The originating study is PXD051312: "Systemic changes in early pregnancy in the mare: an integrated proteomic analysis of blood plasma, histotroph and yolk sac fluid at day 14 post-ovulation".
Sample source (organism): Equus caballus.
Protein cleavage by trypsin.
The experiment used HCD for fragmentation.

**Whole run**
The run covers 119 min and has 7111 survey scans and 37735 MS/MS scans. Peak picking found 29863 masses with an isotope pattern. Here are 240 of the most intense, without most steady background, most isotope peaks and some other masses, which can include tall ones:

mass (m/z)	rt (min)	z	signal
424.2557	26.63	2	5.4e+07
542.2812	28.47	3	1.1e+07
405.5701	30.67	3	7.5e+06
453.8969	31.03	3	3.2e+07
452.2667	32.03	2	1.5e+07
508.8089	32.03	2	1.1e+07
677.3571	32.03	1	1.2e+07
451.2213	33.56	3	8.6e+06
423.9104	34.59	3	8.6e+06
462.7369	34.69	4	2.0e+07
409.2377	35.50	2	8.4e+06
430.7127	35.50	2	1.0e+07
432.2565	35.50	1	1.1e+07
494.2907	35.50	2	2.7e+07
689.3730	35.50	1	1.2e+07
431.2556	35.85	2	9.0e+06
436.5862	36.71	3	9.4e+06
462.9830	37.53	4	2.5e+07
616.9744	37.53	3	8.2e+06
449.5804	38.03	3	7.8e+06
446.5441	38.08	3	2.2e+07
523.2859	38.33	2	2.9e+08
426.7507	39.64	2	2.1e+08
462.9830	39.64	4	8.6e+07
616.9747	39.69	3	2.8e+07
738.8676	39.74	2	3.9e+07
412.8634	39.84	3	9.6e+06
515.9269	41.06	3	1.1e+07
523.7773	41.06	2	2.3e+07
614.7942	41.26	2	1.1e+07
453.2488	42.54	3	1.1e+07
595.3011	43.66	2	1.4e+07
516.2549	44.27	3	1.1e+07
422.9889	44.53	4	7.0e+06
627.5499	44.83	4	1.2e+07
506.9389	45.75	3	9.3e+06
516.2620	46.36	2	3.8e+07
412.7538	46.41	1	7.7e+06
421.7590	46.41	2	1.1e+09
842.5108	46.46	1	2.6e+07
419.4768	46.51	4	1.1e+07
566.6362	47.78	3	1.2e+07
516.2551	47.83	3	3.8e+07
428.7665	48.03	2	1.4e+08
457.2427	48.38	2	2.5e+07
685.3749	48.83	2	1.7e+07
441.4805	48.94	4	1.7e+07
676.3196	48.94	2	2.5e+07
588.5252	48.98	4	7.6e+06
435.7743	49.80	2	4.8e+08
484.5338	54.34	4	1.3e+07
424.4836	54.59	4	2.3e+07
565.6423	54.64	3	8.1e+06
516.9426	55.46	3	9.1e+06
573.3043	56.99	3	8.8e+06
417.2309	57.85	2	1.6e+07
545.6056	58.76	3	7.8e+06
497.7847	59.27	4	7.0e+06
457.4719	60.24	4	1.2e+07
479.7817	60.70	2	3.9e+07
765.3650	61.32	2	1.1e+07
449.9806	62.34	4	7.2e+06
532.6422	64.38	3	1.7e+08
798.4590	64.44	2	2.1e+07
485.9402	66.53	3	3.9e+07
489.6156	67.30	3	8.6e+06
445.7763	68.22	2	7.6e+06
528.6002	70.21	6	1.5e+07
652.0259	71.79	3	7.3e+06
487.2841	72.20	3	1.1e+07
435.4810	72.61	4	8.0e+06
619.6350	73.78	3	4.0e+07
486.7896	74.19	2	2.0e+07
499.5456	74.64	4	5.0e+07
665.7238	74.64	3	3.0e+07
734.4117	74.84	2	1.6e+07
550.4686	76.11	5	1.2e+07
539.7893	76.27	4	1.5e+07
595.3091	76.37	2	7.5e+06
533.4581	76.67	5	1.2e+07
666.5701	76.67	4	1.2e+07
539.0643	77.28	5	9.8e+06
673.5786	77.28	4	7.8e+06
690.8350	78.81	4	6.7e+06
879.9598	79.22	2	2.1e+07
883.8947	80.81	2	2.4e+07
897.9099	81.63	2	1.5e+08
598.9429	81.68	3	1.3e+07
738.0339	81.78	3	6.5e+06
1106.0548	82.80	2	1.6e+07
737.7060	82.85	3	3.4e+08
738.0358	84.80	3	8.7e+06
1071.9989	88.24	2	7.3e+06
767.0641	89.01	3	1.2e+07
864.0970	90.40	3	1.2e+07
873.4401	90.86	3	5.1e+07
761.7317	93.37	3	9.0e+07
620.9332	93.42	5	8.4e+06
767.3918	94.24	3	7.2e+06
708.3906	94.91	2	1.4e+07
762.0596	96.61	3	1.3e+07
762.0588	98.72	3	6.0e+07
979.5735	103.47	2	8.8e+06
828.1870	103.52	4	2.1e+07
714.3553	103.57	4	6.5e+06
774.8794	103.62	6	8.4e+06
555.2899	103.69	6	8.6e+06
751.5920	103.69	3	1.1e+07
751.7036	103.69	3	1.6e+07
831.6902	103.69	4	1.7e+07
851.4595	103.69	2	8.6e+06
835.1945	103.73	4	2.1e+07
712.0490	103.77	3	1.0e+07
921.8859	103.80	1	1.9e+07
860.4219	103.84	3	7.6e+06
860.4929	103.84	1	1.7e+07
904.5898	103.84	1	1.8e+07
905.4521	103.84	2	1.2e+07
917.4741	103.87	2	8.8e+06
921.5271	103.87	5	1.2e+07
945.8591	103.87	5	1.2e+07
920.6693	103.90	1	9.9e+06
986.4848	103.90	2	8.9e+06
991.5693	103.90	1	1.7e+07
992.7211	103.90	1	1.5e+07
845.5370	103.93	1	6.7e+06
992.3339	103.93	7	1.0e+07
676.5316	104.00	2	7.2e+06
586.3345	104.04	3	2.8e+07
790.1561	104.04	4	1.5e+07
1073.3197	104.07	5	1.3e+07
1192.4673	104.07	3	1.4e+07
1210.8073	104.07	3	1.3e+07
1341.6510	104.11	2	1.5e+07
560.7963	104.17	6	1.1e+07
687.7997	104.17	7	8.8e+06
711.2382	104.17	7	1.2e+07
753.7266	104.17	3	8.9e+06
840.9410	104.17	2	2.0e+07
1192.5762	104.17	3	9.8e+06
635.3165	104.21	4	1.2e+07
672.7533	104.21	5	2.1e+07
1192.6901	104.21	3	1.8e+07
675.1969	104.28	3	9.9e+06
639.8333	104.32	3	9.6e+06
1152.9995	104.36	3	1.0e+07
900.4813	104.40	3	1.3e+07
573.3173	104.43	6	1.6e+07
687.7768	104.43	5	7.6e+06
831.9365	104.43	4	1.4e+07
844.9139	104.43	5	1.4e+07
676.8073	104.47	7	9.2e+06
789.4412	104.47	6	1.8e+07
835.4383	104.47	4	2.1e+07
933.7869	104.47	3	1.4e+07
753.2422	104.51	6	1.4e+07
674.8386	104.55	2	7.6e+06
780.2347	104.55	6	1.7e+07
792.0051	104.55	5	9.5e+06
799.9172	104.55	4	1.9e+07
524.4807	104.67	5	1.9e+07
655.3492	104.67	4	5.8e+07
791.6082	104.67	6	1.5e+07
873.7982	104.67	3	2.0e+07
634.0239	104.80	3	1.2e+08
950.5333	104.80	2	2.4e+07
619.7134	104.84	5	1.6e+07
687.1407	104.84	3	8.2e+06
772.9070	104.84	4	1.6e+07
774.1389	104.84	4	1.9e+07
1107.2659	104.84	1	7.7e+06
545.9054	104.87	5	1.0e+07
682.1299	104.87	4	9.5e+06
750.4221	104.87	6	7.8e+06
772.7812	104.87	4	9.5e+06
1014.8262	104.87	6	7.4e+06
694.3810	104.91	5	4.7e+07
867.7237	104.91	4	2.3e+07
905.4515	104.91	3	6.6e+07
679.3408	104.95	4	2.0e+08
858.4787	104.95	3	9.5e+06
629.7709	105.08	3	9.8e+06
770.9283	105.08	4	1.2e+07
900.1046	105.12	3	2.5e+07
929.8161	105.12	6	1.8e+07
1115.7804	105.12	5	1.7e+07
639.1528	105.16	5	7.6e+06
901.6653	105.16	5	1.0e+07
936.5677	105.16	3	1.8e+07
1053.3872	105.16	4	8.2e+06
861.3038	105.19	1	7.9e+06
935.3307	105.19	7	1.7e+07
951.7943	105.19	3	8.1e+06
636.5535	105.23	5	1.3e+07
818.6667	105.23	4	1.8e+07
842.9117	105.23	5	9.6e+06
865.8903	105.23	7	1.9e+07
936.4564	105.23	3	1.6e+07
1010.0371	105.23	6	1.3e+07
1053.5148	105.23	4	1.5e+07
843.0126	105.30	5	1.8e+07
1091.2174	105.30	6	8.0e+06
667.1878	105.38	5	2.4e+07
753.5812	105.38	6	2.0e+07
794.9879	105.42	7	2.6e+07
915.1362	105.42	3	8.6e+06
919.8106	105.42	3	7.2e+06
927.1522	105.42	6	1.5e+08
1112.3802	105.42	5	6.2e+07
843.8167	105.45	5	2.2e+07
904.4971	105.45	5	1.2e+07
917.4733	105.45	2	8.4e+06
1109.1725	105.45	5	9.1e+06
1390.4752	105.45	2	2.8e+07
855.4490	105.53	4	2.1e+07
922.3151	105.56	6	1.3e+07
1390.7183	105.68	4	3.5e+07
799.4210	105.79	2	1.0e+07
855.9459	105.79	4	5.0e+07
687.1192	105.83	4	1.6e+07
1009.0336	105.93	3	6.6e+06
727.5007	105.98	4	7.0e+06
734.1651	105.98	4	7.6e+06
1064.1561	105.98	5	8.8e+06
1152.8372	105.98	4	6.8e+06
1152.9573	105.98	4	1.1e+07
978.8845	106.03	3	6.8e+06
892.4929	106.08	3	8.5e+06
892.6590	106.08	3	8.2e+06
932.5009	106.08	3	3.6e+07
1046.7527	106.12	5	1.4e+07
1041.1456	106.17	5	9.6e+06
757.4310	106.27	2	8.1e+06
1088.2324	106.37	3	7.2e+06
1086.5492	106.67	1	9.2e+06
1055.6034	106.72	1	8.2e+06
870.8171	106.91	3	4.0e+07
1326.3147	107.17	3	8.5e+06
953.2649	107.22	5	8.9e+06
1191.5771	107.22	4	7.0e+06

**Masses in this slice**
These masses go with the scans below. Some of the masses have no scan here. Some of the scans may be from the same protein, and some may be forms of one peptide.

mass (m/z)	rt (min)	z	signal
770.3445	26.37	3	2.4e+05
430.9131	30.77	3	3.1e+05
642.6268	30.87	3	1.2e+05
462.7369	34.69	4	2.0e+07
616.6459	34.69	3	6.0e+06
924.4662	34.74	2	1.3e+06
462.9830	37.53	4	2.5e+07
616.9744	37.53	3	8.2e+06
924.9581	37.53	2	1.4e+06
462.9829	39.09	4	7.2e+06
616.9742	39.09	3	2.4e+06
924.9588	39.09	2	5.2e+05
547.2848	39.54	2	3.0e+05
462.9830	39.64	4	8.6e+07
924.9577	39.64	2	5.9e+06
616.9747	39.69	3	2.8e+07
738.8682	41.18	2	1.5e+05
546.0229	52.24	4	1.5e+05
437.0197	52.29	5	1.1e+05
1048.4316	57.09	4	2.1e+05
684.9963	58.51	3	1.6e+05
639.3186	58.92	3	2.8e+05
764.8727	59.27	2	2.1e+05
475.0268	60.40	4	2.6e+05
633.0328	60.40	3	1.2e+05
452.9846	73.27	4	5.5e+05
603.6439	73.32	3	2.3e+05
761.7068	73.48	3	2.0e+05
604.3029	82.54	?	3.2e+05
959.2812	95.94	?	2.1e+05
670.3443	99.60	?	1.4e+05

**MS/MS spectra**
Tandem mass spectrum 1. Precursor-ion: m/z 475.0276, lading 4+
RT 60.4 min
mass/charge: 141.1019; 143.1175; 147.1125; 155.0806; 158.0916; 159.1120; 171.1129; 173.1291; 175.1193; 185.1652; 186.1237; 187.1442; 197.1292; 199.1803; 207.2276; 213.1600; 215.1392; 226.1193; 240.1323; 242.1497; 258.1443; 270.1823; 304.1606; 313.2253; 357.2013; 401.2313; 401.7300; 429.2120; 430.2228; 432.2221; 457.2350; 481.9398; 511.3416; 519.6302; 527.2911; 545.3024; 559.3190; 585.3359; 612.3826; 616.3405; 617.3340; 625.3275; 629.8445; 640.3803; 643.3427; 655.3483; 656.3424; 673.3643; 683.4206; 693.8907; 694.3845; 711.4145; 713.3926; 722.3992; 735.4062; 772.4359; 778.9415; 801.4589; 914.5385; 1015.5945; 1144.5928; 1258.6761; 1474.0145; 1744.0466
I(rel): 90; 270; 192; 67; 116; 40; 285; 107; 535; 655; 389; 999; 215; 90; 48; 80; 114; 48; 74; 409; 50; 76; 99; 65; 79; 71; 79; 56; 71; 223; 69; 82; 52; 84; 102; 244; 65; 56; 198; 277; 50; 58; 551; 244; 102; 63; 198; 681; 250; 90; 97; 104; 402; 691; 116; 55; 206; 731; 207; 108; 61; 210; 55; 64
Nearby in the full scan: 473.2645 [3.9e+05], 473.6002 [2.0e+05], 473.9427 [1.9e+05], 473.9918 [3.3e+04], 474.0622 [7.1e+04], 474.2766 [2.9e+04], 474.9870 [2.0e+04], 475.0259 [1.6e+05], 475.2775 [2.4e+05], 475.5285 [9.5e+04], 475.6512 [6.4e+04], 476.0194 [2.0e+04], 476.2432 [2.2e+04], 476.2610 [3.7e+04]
Top candidate: AGLVIGKGGETIKQLQER
P(correct): 99%
Source protein: Far upstream element-binding protein 2 (KHSRP, F7A984)
Ion assignments: y1 (175.1193), y2 (304.1606), y3 (432.2221), y4 (545.3024), y5 (673.3643), y6 (801.4589), y6^2 (401.2313), y7 (914.5385), y8 (1015.5945), y11 (1258.6761), y11^2 (629.8445), y12^2 (693.8907), y13^2 (722.3992), y13^3 (481.9398), y14^2 (778.9415), y14^3 (519.6302), b3 (242.1497), y1-NH3 (158.0916), y4-H2O (527.2911), y5-H2O (655.3483), y5-NH3 (656.3424), y13-H2O^2 (713.3926), internal-GL-CO (143.1175), internal-GL (171.1129), internal-LV-CO (185.1652), internal-GK (186.1237), internal-TI-CO (187.1442), internal-TI-H2O (197.1292), internal-LV (213.1600), internal-TI (215.1392), internal-GLV (270.1823)

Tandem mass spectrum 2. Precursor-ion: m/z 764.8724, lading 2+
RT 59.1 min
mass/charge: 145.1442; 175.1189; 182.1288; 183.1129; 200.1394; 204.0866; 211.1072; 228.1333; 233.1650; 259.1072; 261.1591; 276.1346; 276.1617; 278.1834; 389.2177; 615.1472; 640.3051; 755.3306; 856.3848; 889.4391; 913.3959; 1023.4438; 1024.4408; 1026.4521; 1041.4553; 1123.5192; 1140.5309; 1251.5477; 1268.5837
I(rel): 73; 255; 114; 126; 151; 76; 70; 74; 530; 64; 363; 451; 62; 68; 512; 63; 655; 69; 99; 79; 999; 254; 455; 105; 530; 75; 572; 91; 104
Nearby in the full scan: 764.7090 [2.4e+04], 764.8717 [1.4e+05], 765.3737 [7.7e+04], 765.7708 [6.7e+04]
Top candidate: LFQVQGTDSYNTR
P(correct): 99%
Source protein: Villin like (VILL, A0A9L0RFR2)
Ion assignments: y1 (175.1189), y2 (276.1617), y5 (640.3051), y6 (755.3306), y7 (856.3848), y8 (913.3959), y9 (1041.4553), y10 (1140.5309), y11 (1268.5837), b2 (261.1591), b3 (389.2177), b8 (889.4391), y9-H2O (1023.4438), y9-NH3 (1024.4408), y11-NH3 (1251.5477), a2 (233.1650), internal-QV-CO (200.1394), internal-QV (228.1333), internal-FQ (276.1346)

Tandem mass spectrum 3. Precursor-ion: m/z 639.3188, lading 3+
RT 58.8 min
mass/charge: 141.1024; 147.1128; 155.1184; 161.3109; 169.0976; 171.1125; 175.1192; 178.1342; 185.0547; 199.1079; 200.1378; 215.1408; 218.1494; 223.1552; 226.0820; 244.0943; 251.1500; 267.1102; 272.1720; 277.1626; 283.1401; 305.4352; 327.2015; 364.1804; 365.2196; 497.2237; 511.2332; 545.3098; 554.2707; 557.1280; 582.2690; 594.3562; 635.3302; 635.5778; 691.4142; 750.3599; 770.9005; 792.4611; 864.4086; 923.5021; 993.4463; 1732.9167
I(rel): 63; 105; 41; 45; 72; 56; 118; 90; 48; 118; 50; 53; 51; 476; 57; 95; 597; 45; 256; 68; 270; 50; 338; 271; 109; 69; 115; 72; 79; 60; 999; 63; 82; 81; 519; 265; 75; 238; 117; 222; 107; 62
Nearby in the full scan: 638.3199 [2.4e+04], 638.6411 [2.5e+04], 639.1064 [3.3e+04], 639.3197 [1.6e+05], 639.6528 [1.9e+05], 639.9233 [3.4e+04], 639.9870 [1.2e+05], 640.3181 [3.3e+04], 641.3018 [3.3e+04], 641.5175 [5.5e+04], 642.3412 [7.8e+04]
Top candidate: HLMEAPANEMTPTKFAK
P(correct): 99%
Source protein: Cytosol aminopeptidase (LAP3, A0A3Q2HRL1)
Ion assignments: y1 (147.1128), y2 (218.1494), y3 (365.2196), y5 (594.3562), y6 (691.4142), y7 (792.4611), y8 (923.5021), b2 (251.1500), b4 (511.2332), b5 (582.2690), b7 (750.3599), b8 (864.4086), b9 (993.4463), b9^2 (497.2237), y2-H2O (200.1378), b3-H2O (364.1804), a2 (223.1552), internal-AP-CO (141.1024), internal-AP (169.0976), internal-TP-CO (171.1125), internal-TP (199.1079), internal-NE-H2O (226.0820), internal-NE (244.0943), internal-PAN (283.1401), internal-PTK (327.2015), internal-PTKFA (545.3098)

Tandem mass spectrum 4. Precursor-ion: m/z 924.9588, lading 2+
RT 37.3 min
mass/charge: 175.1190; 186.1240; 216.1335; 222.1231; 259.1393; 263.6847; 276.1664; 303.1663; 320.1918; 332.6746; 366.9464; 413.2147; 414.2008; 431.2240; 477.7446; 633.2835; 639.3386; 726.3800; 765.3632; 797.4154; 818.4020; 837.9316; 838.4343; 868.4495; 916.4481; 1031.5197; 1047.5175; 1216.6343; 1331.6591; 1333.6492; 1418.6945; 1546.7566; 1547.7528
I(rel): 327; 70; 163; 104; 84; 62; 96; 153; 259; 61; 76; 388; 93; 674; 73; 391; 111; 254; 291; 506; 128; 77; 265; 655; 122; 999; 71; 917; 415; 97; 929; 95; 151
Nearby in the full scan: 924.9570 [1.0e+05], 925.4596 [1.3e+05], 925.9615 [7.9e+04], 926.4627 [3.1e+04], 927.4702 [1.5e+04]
Top candidate: SSKQSN(+0.98)GKYAASSYLTR
P(correct): 99%
Source protein: Immmunoglobulin lambda light chain variable region (IGL, A0A0A1E6K4)
Ion assignments: y1 (175.1190), y2 (276.1664), y5 (639.3386), y6 (726.3800), y7 (797.4154), y8 (868.4495), y9 (1031.5197), y11 (1216.6343), y12 (1331.6591), y13 (1418.6945), y14 (1546.7566), y15^2 (837.9316), b3 (303.1663), b4 (431.2240), b6 (633.2835), b8 (818.4020), y2-NH3 (259.1393), y14-NH3^2 (765.3632), b4-H2O (413.2147), b4-NH3 (414.2008), precursor-NH3^2 (916.4481), internal-GK (186.1240), internal-SK (216.1335), y14 iso1 (1547.7528)

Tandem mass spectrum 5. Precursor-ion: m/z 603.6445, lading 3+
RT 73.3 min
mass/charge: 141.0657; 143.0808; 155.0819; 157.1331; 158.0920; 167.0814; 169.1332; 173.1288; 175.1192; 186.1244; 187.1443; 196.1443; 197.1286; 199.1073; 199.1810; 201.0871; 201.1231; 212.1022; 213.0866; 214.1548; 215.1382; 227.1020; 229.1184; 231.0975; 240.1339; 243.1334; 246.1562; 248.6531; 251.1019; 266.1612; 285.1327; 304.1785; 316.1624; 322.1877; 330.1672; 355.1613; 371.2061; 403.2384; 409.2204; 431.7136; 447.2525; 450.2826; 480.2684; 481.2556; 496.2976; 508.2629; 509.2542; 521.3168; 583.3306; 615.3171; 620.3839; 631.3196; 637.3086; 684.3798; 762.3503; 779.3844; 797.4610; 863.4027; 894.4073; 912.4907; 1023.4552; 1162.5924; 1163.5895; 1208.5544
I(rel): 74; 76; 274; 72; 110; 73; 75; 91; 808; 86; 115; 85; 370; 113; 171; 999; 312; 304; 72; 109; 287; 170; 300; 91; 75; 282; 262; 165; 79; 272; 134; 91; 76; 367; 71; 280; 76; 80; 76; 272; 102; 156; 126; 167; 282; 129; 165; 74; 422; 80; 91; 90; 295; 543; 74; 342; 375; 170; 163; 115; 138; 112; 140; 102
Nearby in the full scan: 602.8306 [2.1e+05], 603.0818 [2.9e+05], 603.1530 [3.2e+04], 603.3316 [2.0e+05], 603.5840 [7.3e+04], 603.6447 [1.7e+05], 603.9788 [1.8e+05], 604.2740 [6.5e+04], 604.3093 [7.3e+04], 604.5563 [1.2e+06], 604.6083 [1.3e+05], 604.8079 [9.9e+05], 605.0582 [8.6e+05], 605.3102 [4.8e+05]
Top candidate: FKLEESYDLTSHLAR
P(correct): 99%
Source protein: Leukocyte elastase inhibitor (SERPINB1, P05619)
Ion assignments: y1 (175.1192), y2 (246.1562), y4 (496.2976), y4^2 (248.6531), y5 (583.3306), y6 (684.3798), y7 (797.4610), y8 (912.4907), y10 (1162.5924), y1-NH3 (158.0920), y11-H2O^2 (637.3086), b3-H2O^2 (186.1244), internal-HLA (322.1877), internal-DLT (330.1672), y10 iso1 (1163.5895)
Likely interfering peptide: QLFHPEQLITGKEDAANNYAR (4+), giving y3 (409.2204), y7 (779.3844), y8 (894.4073), y9 (1023.4552)

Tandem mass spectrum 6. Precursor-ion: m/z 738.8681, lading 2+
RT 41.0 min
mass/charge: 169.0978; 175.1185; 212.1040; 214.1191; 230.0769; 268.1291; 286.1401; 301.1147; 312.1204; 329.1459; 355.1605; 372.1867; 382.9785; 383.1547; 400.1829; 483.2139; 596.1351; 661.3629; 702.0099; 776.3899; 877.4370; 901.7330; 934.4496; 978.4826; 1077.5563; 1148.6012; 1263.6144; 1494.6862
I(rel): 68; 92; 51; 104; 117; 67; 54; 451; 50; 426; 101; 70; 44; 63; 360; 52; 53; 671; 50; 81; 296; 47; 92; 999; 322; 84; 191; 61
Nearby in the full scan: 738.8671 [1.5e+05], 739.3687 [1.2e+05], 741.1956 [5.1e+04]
Top candidate: VNDAVTTDGVQTTR
P(correct): 99%
Source protein: Immmunoglobulin lambda light chain variable region (IGL, A0A0A1E6K4)
Ion assignments: y1 (175.1185), y6 (661.3629), y7 (776.3899), y8 (877.4370), y9 (978.4826), y10 (1077.5563), y11 (1148.6012), y12 (1263.6144), b2 (214.1191), b3 (329.1459), b4 (400.1829), b3-NH3 (312.1204), b4-NH3 (383.1547), a4 (372.1867), internal-ND (230.0769), internal-DAV (286.1401), internal-NDA (301.1147)

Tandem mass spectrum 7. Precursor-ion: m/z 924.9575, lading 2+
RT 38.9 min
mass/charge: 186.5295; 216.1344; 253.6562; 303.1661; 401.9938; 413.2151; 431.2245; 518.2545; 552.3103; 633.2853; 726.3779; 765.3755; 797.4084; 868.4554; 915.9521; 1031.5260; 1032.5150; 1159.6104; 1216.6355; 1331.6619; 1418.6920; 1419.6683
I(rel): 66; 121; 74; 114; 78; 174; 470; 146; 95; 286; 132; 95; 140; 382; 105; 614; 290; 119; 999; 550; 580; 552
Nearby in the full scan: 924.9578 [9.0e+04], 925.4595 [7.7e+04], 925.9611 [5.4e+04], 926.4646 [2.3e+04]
Same precursor as scan 4, but 2 min later. Shared peaks include that scan's b6, y6, y7, y8, y9, y11, y12 and y13.
Top candidate: SSKQSN(+0.98)GKYAASSYLTR
P(correct): 99%
Source protein: Immmunoglobulin lambda light chain variable region (IGL, A0A0A1E6K4)
Ion assignments: y4 (552.3103), y6 (726.3779), y7 (797.4084), y8 (868.4554), y9 (1031.5260), y10 (1159.6104), y11 (1216.6355), y12 (1331.6619), y13 (1418.6920), b3 (303.1661), b4 (431.2245), b5 (518.2545), b6 (633.2853), y14-NH3^2 (765.3755), b4-H2O (413.2151), precursor-H2O^2 (915.9521), internal-SK (216.1344)

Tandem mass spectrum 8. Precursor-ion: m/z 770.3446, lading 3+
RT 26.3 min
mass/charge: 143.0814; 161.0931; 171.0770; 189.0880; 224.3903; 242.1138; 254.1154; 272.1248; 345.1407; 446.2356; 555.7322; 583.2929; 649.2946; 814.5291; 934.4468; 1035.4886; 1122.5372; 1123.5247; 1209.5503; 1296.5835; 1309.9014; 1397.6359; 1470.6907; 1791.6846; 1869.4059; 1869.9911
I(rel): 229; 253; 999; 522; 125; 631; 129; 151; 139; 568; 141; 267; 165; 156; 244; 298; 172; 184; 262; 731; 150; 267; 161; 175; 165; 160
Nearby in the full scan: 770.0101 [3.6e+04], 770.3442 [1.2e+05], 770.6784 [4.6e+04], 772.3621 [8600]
Top candidate: TSASSSTSTTTSSSTSTYHSSPR picked at isotope +1
P(correct): 90%
Source protein: Villin like (VILL, A0A9L0RFR2)
Ion assignments: y4 (446.2356), y5 (583.2929), y8 (934.4468), y9 (1035.4886), y10 (1122.5372), y11 (1209.5503), y12 (1296.5835), y13 (1397.6359), b2 (189.0880), b2-H2O (171.0770), b3-H2O (242.1138), a2 (161.0931), internal-SSP-H2O (254.1154), internal-SSP (272.1248)

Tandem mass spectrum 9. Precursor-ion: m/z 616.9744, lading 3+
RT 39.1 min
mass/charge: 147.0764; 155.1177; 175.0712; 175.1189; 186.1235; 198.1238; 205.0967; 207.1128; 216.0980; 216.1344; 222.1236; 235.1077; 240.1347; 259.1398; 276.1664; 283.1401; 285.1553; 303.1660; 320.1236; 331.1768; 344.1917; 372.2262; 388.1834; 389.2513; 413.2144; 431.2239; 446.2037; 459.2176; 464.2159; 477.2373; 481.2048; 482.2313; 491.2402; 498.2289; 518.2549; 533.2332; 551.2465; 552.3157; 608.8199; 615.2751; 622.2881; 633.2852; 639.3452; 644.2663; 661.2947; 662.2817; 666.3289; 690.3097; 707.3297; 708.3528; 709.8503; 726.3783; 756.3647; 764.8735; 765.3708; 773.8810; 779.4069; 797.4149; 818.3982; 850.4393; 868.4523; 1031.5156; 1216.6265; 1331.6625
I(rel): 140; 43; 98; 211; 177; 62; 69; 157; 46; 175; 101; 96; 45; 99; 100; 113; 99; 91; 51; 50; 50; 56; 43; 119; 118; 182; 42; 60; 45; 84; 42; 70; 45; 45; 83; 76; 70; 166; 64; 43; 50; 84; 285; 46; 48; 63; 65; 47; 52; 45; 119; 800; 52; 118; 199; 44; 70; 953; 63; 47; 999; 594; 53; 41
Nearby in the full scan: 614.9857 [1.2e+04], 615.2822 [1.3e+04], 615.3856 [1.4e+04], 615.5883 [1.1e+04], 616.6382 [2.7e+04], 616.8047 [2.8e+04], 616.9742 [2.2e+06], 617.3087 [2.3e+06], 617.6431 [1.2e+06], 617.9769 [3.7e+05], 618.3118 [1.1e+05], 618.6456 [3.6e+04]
The same neutral mass as scan 7, in a different charge state and at about the same time. The peaks in common include that scan's b6, y4, y6, y7, y8, y9, y11 and y12.
Top candidate: SSKQSN(+0.98)GKYAASSYLTR
P(correct): 99%
Source protein: Immmunoglobulin lambda light chain variable region (IGL, A0A0A1E6K4)
Ion assignments: y1 (175.1189), y2 (276.1664), y3 (389.2513), y4 (552.3157), y5 (639.3452), y6 (726.3783), y7 (797.4149), y8 (868.4523), y9 (1031.5156), y11 (1216.6265), y11^2 (608.8199), y12 (1331.6625), y12^2 (666.3289), y13^2 (709.8503), y14^2 (773.8810), b2 (175.0712), b3 (303.1660), b4 (431.2239), b5 (518.2549), b6 (633.2852), b7 (690.3097), b8 (818.3982), b9^2 (491.2402), y2-NH3 (259.1398), y3-NH3 (372.2262), y3-H2O^2 (186.1235), y7-H2O (779.4069), y8-H2O (850.4393), y14-H2O^2 (764.8735), y14-NH3^2 (765.3708), b3-H2O (285.1553), b4-H2O (413.2144), b4-H2O^2 (207.1128), b6-H2O (615.2751), b9-H2O^2 (482.2313), a2 (147.0764), internal-SK-H2O (198.1238), internal-QS (216.0980), internal-SK (216.1344), internal-YA (235.1077), internal-SKQ (344.1917), internal-SN(+0.98)GK (388.1834), internal-KQSN(+0.98) (459.2176), internal-N(+0.98)GKY (464.2159)

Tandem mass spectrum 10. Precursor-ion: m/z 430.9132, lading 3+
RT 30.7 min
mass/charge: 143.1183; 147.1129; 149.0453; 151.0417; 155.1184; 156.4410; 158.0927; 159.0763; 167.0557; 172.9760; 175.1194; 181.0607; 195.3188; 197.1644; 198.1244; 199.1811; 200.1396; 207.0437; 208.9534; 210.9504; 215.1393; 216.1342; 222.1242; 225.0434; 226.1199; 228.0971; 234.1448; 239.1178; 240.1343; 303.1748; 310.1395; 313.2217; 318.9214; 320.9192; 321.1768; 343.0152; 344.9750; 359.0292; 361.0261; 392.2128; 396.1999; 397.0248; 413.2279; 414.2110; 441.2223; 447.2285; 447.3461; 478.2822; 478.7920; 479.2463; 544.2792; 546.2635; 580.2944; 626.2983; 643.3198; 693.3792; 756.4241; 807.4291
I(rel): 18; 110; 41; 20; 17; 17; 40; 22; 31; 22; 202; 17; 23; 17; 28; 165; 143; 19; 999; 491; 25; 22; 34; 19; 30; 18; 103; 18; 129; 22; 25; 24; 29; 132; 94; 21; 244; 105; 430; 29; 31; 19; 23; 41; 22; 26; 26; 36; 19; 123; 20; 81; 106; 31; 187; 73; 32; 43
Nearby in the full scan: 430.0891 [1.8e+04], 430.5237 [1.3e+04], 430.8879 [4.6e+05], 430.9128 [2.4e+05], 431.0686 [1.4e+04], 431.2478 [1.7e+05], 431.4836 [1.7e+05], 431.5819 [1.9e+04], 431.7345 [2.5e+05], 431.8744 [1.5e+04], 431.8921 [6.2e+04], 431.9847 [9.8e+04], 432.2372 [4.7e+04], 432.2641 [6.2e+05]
Top candidate: IIEKNLTSASSK
P(correct): 99%
Source protein: Cytosol aminopeptidase (LAP3, A0A3Q2HRL1)
Ion assignments: y1 (147.1129), y2 (234.1448), y3 (321.1768), y4 (392.2128), y5 (479.2463), y6 (580.2944), y7 (693.3792), y8 (807.4291), y2-H2O (216.1342), a2 (199.1811)

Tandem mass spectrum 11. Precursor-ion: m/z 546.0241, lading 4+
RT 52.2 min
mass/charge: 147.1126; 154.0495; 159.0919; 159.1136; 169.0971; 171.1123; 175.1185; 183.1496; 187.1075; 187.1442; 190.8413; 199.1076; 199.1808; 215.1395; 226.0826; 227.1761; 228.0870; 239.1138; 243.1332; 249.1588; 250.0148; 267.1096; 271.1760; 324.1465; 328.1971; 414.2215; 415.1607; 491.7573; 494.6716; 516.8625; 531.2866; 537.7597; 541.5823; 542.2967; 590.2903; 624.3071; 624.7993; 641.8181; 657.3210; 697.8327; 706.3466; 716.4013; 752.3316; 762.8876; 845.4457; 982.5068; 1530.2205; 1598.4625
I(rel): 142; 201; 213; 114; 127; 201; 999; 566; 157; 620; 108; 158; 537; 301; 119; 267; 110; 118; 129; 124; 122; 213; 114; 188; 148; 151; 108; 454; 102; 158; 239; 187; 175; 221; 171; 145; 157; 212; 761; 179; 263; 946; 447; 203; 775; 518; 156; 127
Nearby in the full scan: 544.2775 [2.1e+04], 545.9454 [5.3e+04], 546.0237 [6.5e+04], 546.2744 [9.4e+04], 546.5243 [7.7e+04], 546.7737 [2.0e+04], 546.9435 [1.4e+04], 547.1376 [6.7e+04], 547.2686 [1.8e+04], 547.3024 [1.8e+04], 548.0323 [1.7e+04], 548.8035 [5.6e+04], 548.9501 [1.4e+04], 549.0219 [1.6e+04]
Top candidate: KAAGVDDLENWHEGKENIR
P(correct): 99%
Source protein: Cytosol aminopeptidase (LAP3, A0A3Q2HRL1)
Ion assignments: y1 (175.1185), y4 (531.2866), y6 (716.4013), y7 (845.4457), y8 (982.5068), y8^2 (491.7573), y10^2 (641.8181), y11^2 (706.3466), y12^2 (762.8876), b3 (271.1760), b4 (328.1971), b6 (542.2967), b7 (657.3210), y7-H2O^2 (414.2215), y11-NH3^2 (697.8327), internal-LE-CO (215.1395), internal-HE-CO (239.1138), internal-LE (243.1332), internal-HE (267.1096), internal-WH (324.1465), immonium W (159.0919)

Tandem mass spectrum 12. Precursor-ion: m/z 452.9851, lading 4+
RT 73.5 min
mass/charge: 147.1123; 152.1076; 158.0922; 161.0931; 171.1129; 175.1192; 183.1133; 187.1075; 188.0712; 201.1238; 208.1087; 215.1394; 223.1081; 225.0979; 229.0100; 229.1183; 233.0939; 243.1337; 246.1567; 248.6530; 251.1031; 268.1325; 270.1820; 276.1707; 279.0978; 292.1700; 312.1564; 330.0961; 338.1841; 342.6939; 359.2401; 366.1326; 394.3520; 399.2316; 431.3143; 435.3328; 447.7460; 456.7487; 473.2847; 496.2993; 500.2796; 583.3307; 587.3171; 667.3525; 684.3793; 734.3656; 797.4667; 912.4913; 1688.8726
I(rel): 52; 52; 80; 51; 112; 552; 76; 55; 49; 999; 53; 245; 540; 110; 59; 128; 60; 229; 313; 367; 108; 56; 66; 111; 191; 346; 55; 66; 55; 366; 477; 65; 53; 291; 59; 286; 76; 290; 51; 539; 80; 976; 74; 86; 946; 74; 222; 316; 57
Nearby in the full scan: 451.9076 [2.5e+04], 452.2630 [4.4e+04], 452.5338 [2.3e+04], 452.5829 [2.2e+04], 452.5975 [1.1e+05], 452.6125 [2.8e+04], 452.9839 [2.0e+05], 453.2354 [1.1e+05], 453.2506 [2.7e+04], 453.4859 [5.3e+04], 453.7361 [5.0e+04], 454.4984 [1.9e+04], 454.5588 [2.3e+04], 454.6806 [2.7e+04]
The same neutral mass as scan 5, at another charge and at about the same time. The peaks in common include scan 5's y1, y2, y4, y4^2, y5, y6, y7 and y8.
Top candidate: FKLEESYDLTSHLAR
P(correct): 99%
Source protein: Leukocyte elastase inhibitor (SERPINB1, P05619)
Ion assignments: y1 (175.1192), y2 (246.1567), y3 (359.2401), y4 (496.2993), y4^2 (248.6530), y5 (583.3307), y5^2 (292.1700), y6 (684.3793), y6^2 (342.6939), y7 (797.4667), y7^2 (399.2316), y8 (912.4913), y8^2 (456.7487), b2 (276.1707), b6 (734.3656), y1-NH3 (158.0922), y6-NH3 (667.3525), y8-H2O^2 (447.7460), internal-DL-CO (201.1238), internal-LT (215.1394), internal-SY-CO (223.1081), internal-SH (225.0979), internal-DL (229.1183), internal-SY-H2O (233.0939), internal-LE (243.1337), internal-SY (251.1031), internal-YD (279.0978), internal-SHL (338.1841), internal-SYD (366.1326)

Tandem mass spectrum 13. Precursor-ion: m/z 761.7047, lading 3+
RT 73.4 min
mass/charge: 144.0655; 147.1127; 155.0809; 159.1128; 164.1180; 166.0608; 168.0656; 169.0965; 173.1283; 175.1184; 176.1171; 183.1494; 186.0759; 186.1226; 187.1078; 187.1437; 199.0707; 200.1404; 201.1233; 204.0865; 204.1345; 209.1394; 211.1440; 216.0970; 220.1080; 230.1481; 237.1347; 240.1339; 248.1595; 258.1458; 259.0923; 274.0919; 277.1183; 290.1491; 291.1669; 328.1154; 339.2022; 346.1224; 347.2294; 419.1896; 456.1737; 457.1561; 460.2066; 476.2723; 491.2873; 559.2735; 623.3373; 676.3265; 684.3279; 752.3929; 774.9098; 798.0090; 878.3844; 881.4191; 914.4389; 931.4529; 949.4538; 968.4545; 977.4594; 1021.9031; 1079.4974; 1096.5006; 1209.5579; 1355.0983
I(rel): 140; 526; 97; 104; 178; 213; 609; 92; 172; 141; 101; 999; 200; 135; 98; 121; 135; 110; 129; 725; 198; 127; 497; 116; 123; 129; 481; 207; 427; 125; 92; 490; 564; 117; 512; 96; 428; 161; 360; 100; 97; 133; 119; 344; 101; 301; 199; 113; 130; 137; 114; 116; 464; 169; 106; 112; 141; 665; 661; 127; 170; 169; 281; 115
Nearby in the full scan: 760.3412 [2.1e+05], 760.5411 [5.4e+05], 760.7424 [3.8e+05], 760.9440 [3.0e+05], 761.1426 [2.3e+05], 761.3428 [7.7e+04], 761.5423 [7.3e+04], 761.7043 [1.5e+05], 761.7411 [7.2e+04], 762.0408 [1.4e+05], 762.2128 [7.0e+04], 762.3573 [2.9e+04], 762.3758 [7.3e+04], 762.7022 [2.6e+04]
Top candidate: AAFEKESDVPLQSEEFEVTK
P(correct): 99%
Source protein: Myeloid derived growth factor (DPP9, A0A5F5Q248)
Ion assignments: y1 (147.1127), y2 (248.1595), y3 (347.2294), y4 (476.2723), y5 (623.3373), y6 (752.3929), y7 (881.4191), y8 (968.4545), y9 (1096.5006), b3 (290.1491), b4 (419.1896), b6 (676.3265), b8 (878.3844), b9 (977.4594), y2-H2O (230.1481), y9-NH3 (1079.4974), a9 (949.4538), internal-SEE-H2O (328.1154), internal-PLQ (339.2022), internal-SEE (346.1224)

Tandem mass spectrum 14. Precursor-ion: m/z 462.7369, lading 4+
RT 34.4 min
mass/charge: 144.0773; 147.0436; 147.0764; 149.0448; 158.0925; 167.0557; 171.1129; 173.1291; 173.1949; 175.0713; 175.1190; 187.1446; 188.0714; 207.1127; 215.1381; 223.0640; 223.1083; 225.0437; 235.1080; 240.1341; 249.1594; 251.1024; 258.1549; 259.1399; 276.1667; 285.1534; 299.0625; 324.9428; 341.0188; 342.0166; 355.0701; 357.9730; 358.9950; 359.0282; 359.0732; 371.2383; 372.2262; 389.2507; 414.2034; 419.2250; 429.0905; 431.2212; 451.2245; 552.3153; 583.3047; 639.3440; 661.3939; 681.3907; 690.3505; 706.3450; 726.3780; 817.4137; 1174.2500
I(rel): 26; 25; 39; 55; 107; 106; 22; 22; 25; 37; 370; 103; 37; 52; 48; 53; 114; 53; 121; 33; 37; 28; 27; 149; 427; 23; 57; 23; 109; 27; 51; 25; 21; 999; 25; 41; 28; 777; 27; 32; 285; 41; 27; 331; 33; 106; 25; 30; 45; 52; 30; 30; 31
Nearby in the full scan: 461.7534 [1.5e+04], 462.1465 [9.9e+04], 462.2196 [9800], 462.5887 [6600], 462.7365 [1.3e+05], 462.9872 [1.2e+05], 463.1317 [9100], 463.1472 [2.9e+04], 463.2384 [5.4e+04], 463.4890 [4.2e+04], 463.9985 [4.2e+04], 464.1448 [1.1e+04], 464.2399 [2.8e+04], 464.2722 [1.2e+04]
Relative to scan 7, this peptide measures about 0.98 Da lighter. The peaks in common include scan 7's b4, y4 and y6.
Top candidate: SSKQSNGKYAASSYLTR
P(correct): 99%
Source protein: Immmunoglobulin lambda light chain variable region (IGL, A0A0A1E6K4)
Ion assignments: y1 (175.1190), y2 (276.1667), y3 (389.2507), y4 (552.3153), y5 (639.3440), y6 (726.3780), b2 (175.0713), b4 (431.2212), b8 (817.4137), y1-NH3 (158.0925), y2-H2O (258.1549), y2-NH3 (259.1399), y3-H2O (371.2383), y3-NH3 (372.2262), b3-H2O (285.1534), b4-H2O^2 (207.1127), a2 (147.0764), internal-LT-CO (187.1446), internal-LT (215.1381), internal-SY-CO (223.1083), internal-YA (235.1080), internal-SY (251.1024)

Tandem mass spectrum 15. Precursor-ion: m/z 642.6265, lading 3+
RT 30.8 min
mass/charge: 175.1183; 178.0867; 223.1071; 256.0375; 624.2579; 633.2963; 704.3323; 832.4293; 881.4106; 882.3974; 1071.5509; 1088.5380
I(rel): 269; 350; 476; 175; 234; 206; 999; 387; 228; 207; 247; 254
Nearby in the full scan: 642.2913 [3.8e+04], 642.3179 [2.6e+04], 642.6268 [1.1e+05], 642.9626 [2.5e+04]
Top candidate: YSEEEQAQQKAENSQR picked at isotope +1
P(correct): 90%
Source protein: Tubulin folding cofactor B (TBCB, A0A9L0S381)
Ion assignments: y1 (175.1183), y5 (633.2963), y6 (704.3323), y7 (832.4293), y9 (1088.5380), y15^2 (881.4106), a2 (223.1071)

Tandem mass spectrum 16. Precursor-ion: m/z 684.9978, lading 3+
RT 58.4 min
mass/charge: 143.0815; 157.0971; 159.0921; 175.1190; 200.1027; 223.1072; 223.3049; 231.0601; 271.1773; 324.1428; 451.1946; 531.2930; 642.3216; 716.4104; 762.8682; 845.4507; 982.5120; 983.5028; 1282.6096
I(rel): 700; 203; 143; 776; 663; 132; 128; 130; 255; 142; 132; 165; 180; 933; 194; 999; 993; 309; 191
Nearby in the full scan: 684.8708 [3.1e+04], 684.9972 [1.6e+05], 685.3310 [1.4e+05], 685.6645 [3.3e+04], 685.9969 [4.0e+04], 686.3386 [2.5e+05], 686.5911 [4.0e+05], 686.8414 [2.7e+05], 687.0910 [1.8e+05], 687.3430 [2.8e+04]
Against scan 11, the neutral mass is about 128.10 Da lighter. The peaks in common include that scan's y1, y4, y6, y7 and y8. Shifted by that mass: that scan's b3 to 143.0815 (b2 here), b4 to 200.1027 (b3 here).
Top candidate: AAGVDDLENWHEGKENIR
P(correct): 99%
Source protein: Cytosol aminopeptidase (LAP3, A0A3Q2HRL1)
Ion assignments: y1 (175.1190), y4 (531.2930), y6 (716.4104), y7 (845.4507), y8 (982.5120), y10 (1282.6096), y12^2 (762.8682), b2 (143.0815), b3 (200.1027), b7 (642.3216), y2-NH3 (271.1773), internal-GV (157.0971), internal-DD (231.0601), immonium W (159.0921)

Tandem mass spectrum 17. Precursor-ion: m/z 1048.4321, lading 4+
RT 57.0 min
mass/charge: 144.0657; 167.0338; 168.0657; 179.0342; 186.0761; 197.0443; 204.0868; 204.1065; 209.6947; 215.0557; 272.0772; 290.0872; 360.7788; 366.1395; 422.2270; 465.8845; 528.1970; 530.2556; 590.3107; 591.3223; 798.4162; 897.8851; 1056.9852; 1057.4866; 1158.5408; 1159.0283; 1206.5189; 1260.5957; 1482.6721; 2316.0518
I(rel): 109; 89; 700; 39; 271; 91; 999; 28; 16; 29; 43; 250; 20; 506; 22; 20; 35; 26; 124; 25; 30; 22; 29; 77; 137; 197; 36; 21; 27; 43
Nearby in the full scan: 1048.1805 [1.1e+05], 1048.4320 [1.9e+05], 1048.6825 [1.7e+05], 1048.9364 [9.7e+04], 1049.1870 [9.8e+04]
Top candidate: no peptide assigned

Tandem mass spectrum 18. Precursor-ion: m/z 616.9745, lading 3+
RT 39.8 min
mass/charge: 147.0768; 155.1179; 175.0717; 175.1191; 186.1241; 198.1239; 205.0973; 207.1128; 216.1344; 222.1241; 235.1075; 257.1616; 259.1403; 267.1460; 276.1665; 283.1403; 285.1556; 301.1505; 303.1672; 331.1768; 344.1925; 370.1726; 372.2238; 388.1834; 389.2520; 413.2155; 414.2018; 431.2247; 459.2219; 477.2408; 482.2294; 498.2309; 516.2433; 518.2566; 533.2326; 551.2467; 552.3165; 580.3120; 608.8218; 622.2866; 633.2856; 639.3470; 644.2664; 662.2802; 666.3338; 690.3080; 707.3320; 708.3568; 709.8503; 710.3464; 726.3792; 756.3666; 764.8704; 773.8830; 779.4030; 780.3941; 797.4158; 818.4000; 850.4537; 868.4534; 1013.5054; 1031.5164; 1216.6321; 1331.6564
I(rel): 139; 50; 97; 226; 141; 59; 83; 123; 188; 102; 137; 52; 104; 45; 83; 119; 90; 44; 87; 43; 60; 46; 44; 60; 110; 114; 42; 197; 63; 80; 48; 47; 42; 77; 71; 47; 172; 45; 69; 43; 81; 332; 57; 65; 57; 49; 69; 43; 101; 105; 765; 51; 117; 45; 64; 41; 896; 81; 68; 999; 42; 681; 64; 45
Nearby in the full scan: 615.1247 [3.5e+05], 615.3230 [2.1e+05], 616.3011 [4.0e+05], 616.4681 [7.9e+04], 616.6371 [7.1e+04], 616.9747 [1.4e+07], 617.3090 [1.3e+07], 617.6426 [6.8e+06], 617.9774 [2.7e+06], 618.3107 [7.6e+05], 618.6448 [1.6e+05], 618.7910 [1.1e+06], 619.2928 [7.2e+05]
Same precursor as scan 9. The peaks in common include that scan's y8, y9, y11, y11^2, y12, y12^2, y13^2 and y14^2.
Top candidate: SSKQSN(+0.98)GKYAASSYLTR
P(correct): 99%
Source protein: Immmunoglobulin lambda light chain variable region (IGL, A0A0A1E6K4)
Ion assignments: y1 (175.1191), y2 (276.1665), y3 (389.2520), y4 (552.3165), y5 (639.3470), y6 (726.3792), y7 (797.4158), y8 (868.4534), y9 (1031.5164), y10^2 (580.3120), y11 (1216.6321), y11^2 (608.8218), y12 (1331.6564), y12^2 (666.3338), y13^2 (709.8503), y14^2 (773.8830), b2 (175.0717), b3 (303.1672), b4 (431.2247), b5 (518.2566), b6 (633.2856), b7 (690.3080), b8 (818.4000), y2-NH3 (259.1403), y3-NH3 (372.2238), y3-H2O^2 (186.1241), y7-H2O (779.4030), y7-NH3 (780.3941), y9-H2O (1013.5054), y14-H2O^2 (764.8704), b3-H2O (285.1556), b4-H2O (413.2155), b4-NH3 (414.2018), b4-H2O^2 (207.1128), b9-H2O^2 (482.2294), a2 (147.0768), internal-SK-H2O (198.1239), internal-SK (216.1344), internal-YA (235.1075), internal-KQ (257.1616), internal-N(+0.98)GK (301.1505), internal-SKQ (344.1925), internal-SN(+0.98)GK (388.1834), internal-KQSN(+0.98) (459.2219), y13^2 iso1 (710.3464)

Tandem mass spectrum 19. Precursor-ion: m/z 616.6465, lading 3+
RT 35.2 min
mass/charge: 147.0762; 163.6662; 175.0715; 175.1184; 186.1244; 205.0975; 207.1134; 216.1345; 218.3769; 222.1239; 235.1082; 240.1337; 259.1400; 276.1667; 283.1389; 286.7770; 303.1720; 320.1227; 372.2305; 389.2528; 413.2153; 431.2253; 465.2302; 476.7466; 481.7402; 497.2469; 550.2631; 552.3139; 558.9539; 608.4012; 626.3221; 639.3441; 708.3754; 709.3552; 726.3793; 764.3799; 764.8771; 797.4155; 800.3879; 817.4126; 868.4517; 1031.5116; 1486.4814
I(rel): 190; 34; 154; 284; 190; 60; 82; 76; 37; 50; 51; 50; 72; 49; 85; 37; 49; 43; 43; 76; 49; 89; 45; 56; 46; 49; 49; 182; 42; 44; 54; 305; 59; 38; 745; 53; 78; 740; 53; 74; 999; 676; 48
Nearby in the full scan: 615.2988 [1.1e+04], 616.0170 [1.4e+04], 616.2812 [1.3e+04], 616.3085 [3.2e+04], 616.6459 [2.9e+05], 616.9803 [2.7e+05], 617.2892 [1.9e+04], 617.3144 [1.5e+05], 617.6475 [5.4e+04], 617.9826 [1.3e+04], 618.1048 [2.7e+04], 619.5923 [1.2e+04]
Same neutral mass as scan 14, in a different charge state. Shared peaks include that scan's b4, b8, y1, y2, y3, y4, y5 and y6.
Top candidate: SSKQSNGKYAASSYLTR
P(correct): 99%
Source protein: Immmunoglobulin lambda light chain variable region (IGL, A0A0A1E6K4)
Ion assignments: y1 (175.1184), y2 (276.1667), y3 (389.2528), y4 (552.3139), y5 (639.3441), y6 (726.3793), y7 (797.4155), y8 (868.4517), y9 (1031.5116), y13^2 (709.3552), b2 (175.0715), b4 (431.2253), b8 (817.4126), y2-NH3 (259.1400), y3-NH3 (372.2305), y3-H2O^2 (186.1244), y6-H2O (708.3754), y14-H2O^2 (764.3799), y14-NH3^2 (764.8771), b4-H2O (413.2153), b4-H2O^2 (207.1134), b8-NH3 (800.3879), b9-H2O^2 (481.7402), a2 (147.0762), internal-SK (216.1345), internal-YA (235.1082)

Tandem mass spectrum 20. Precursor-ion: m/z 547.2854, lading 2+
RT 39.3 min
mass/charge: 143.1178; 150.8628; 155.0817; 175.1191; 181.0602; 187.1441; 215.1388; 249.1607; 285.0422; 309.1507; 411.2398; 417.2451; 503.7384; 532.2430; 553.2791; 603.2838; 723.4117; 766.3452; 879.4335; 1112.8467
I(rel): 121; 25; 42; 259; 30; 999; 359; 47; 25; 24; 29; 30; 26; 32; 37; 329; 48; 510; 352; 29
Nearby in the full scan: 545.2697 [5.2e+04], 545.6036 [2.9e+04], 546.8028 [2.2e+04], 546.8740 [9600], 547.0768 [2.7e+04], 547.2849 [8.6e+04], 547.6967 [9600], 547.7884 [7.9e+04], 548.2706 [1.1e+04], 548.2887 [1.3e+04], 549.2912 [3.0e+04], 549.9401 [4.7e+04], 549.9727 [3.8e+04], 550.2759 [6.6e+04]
Top candidate: TLIYANNER
P(correct): 99%
Source protein: a variant or close relative of Immmunoglobulin lambda light chain variable region (IGL, A0A0A1E6K4)
Ion assignments: y1 (175.1191), y4 (532.2430), y5 (603.2838), y6 (766.3452), y7 (879.4335), b2 (215.1388), a2 (187.1441)

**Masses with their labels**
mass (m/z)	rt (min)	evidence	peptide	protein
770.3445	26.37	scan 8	TSASSSTSTTTSSSTSTYHSSPR picked at isotope +1	VILL
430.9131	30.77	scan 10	IIEKNLTSASSK	LAP3
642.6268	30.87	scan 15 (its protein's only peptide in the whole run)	YSEEEQAQQKAENSQR picked at isotope +1	TBCB (rests on one peptide)
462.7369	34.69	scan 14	SSKQSNGKYAASSYLTR	IGL
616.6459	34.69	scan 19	SSKQSNGKYAASSYLTR	IGL
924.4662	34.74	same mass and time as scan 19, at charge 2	SSKQSNGKYAASSYLTR	IGL
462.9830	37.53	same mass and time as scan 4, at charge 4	SSKQSN(+0.98)GKYAASSYLTR	IGL
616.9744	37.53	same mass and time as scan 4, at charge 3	SSKQSN(+0.98)GKYAASSYLTR	IGL
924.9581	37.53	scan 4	SSKQSN(+0.98)GKYAASSYLTR	IGL
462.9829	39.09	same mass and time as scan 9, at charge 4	SSKQSN(+0.98)GKYAASSYLTR	IGL
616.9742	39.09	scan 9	SSKQSN(+0.98)GKYAASSYLTR	IGL
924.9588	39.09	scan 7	SSKQSN(+0.98)GKYAASSYLTR	IGL
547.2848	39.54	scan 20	TLIYANNER	a variant or close relative of IGL
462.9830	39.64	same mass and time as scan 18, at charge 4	SSKQSN(+0.98)GKYAASSYLTR	IGL
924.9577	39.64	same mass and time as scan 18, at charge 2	SSKQSN(+0.98)GKYAASSYLTR	IGL
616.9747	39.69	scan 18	SSKQSN(+0.98)GKYAASSYLTR	IGL
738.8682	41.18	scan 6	VNDAVTTDGVQTTR	IGL
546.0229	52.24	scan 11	KAAGVDDLENWHEGKENIR	LAP3
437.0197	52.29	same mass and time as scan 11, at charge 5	KAAGVDDLENWHEGKENIR	LAP3
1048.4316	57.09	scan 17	unassigned	-
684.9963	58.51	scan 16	AAGVDDLENWHEGKENIR	LAP3
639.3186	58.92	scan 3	HLMEAPANEMTPTKFAK	LAP3
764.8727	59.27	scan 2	LFQVQGTDSYNTR	VILL
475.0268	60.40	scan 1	AGLVIGKGGETIKQLQER	KHSRP
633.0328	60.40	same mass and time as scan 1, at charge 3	AGLVIGKGGETIKQLQER	KHSRP
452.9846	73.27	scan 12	FKLEESYDLTSHLAR	SERPINB1
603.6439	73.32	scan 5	FKLEESYDLTSHLAR	SERPINB1
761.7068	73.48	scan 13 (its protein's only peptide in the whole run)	AAFEKESDVPLQSEEFEVTK	DPP9 (rests on one peptide)
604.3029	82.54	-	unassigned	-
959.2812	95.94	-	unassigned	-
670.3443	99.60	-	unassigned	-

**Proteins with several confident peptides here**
- Scans 2 and 8: 2 peptides of Villin like (VILL, A0A9L0RFR2). These scans cover residues 534-546 and 821-843 of its 910 residues.
- Scans 3, 10, 11 and 16: 4 peptides of Cytosol aminopeptidase (LAP3, A0A3Q2HRL1). These scans cover residues 130-148 and 227-255 of its 545 residues.
- Scans 4, 6, 7, 9, 14, 18, 19 and 20: 3 peptides of Immmunoglobulin lambda light chain variable region (IGL, A0A0A1E6K4) or of its close relatives.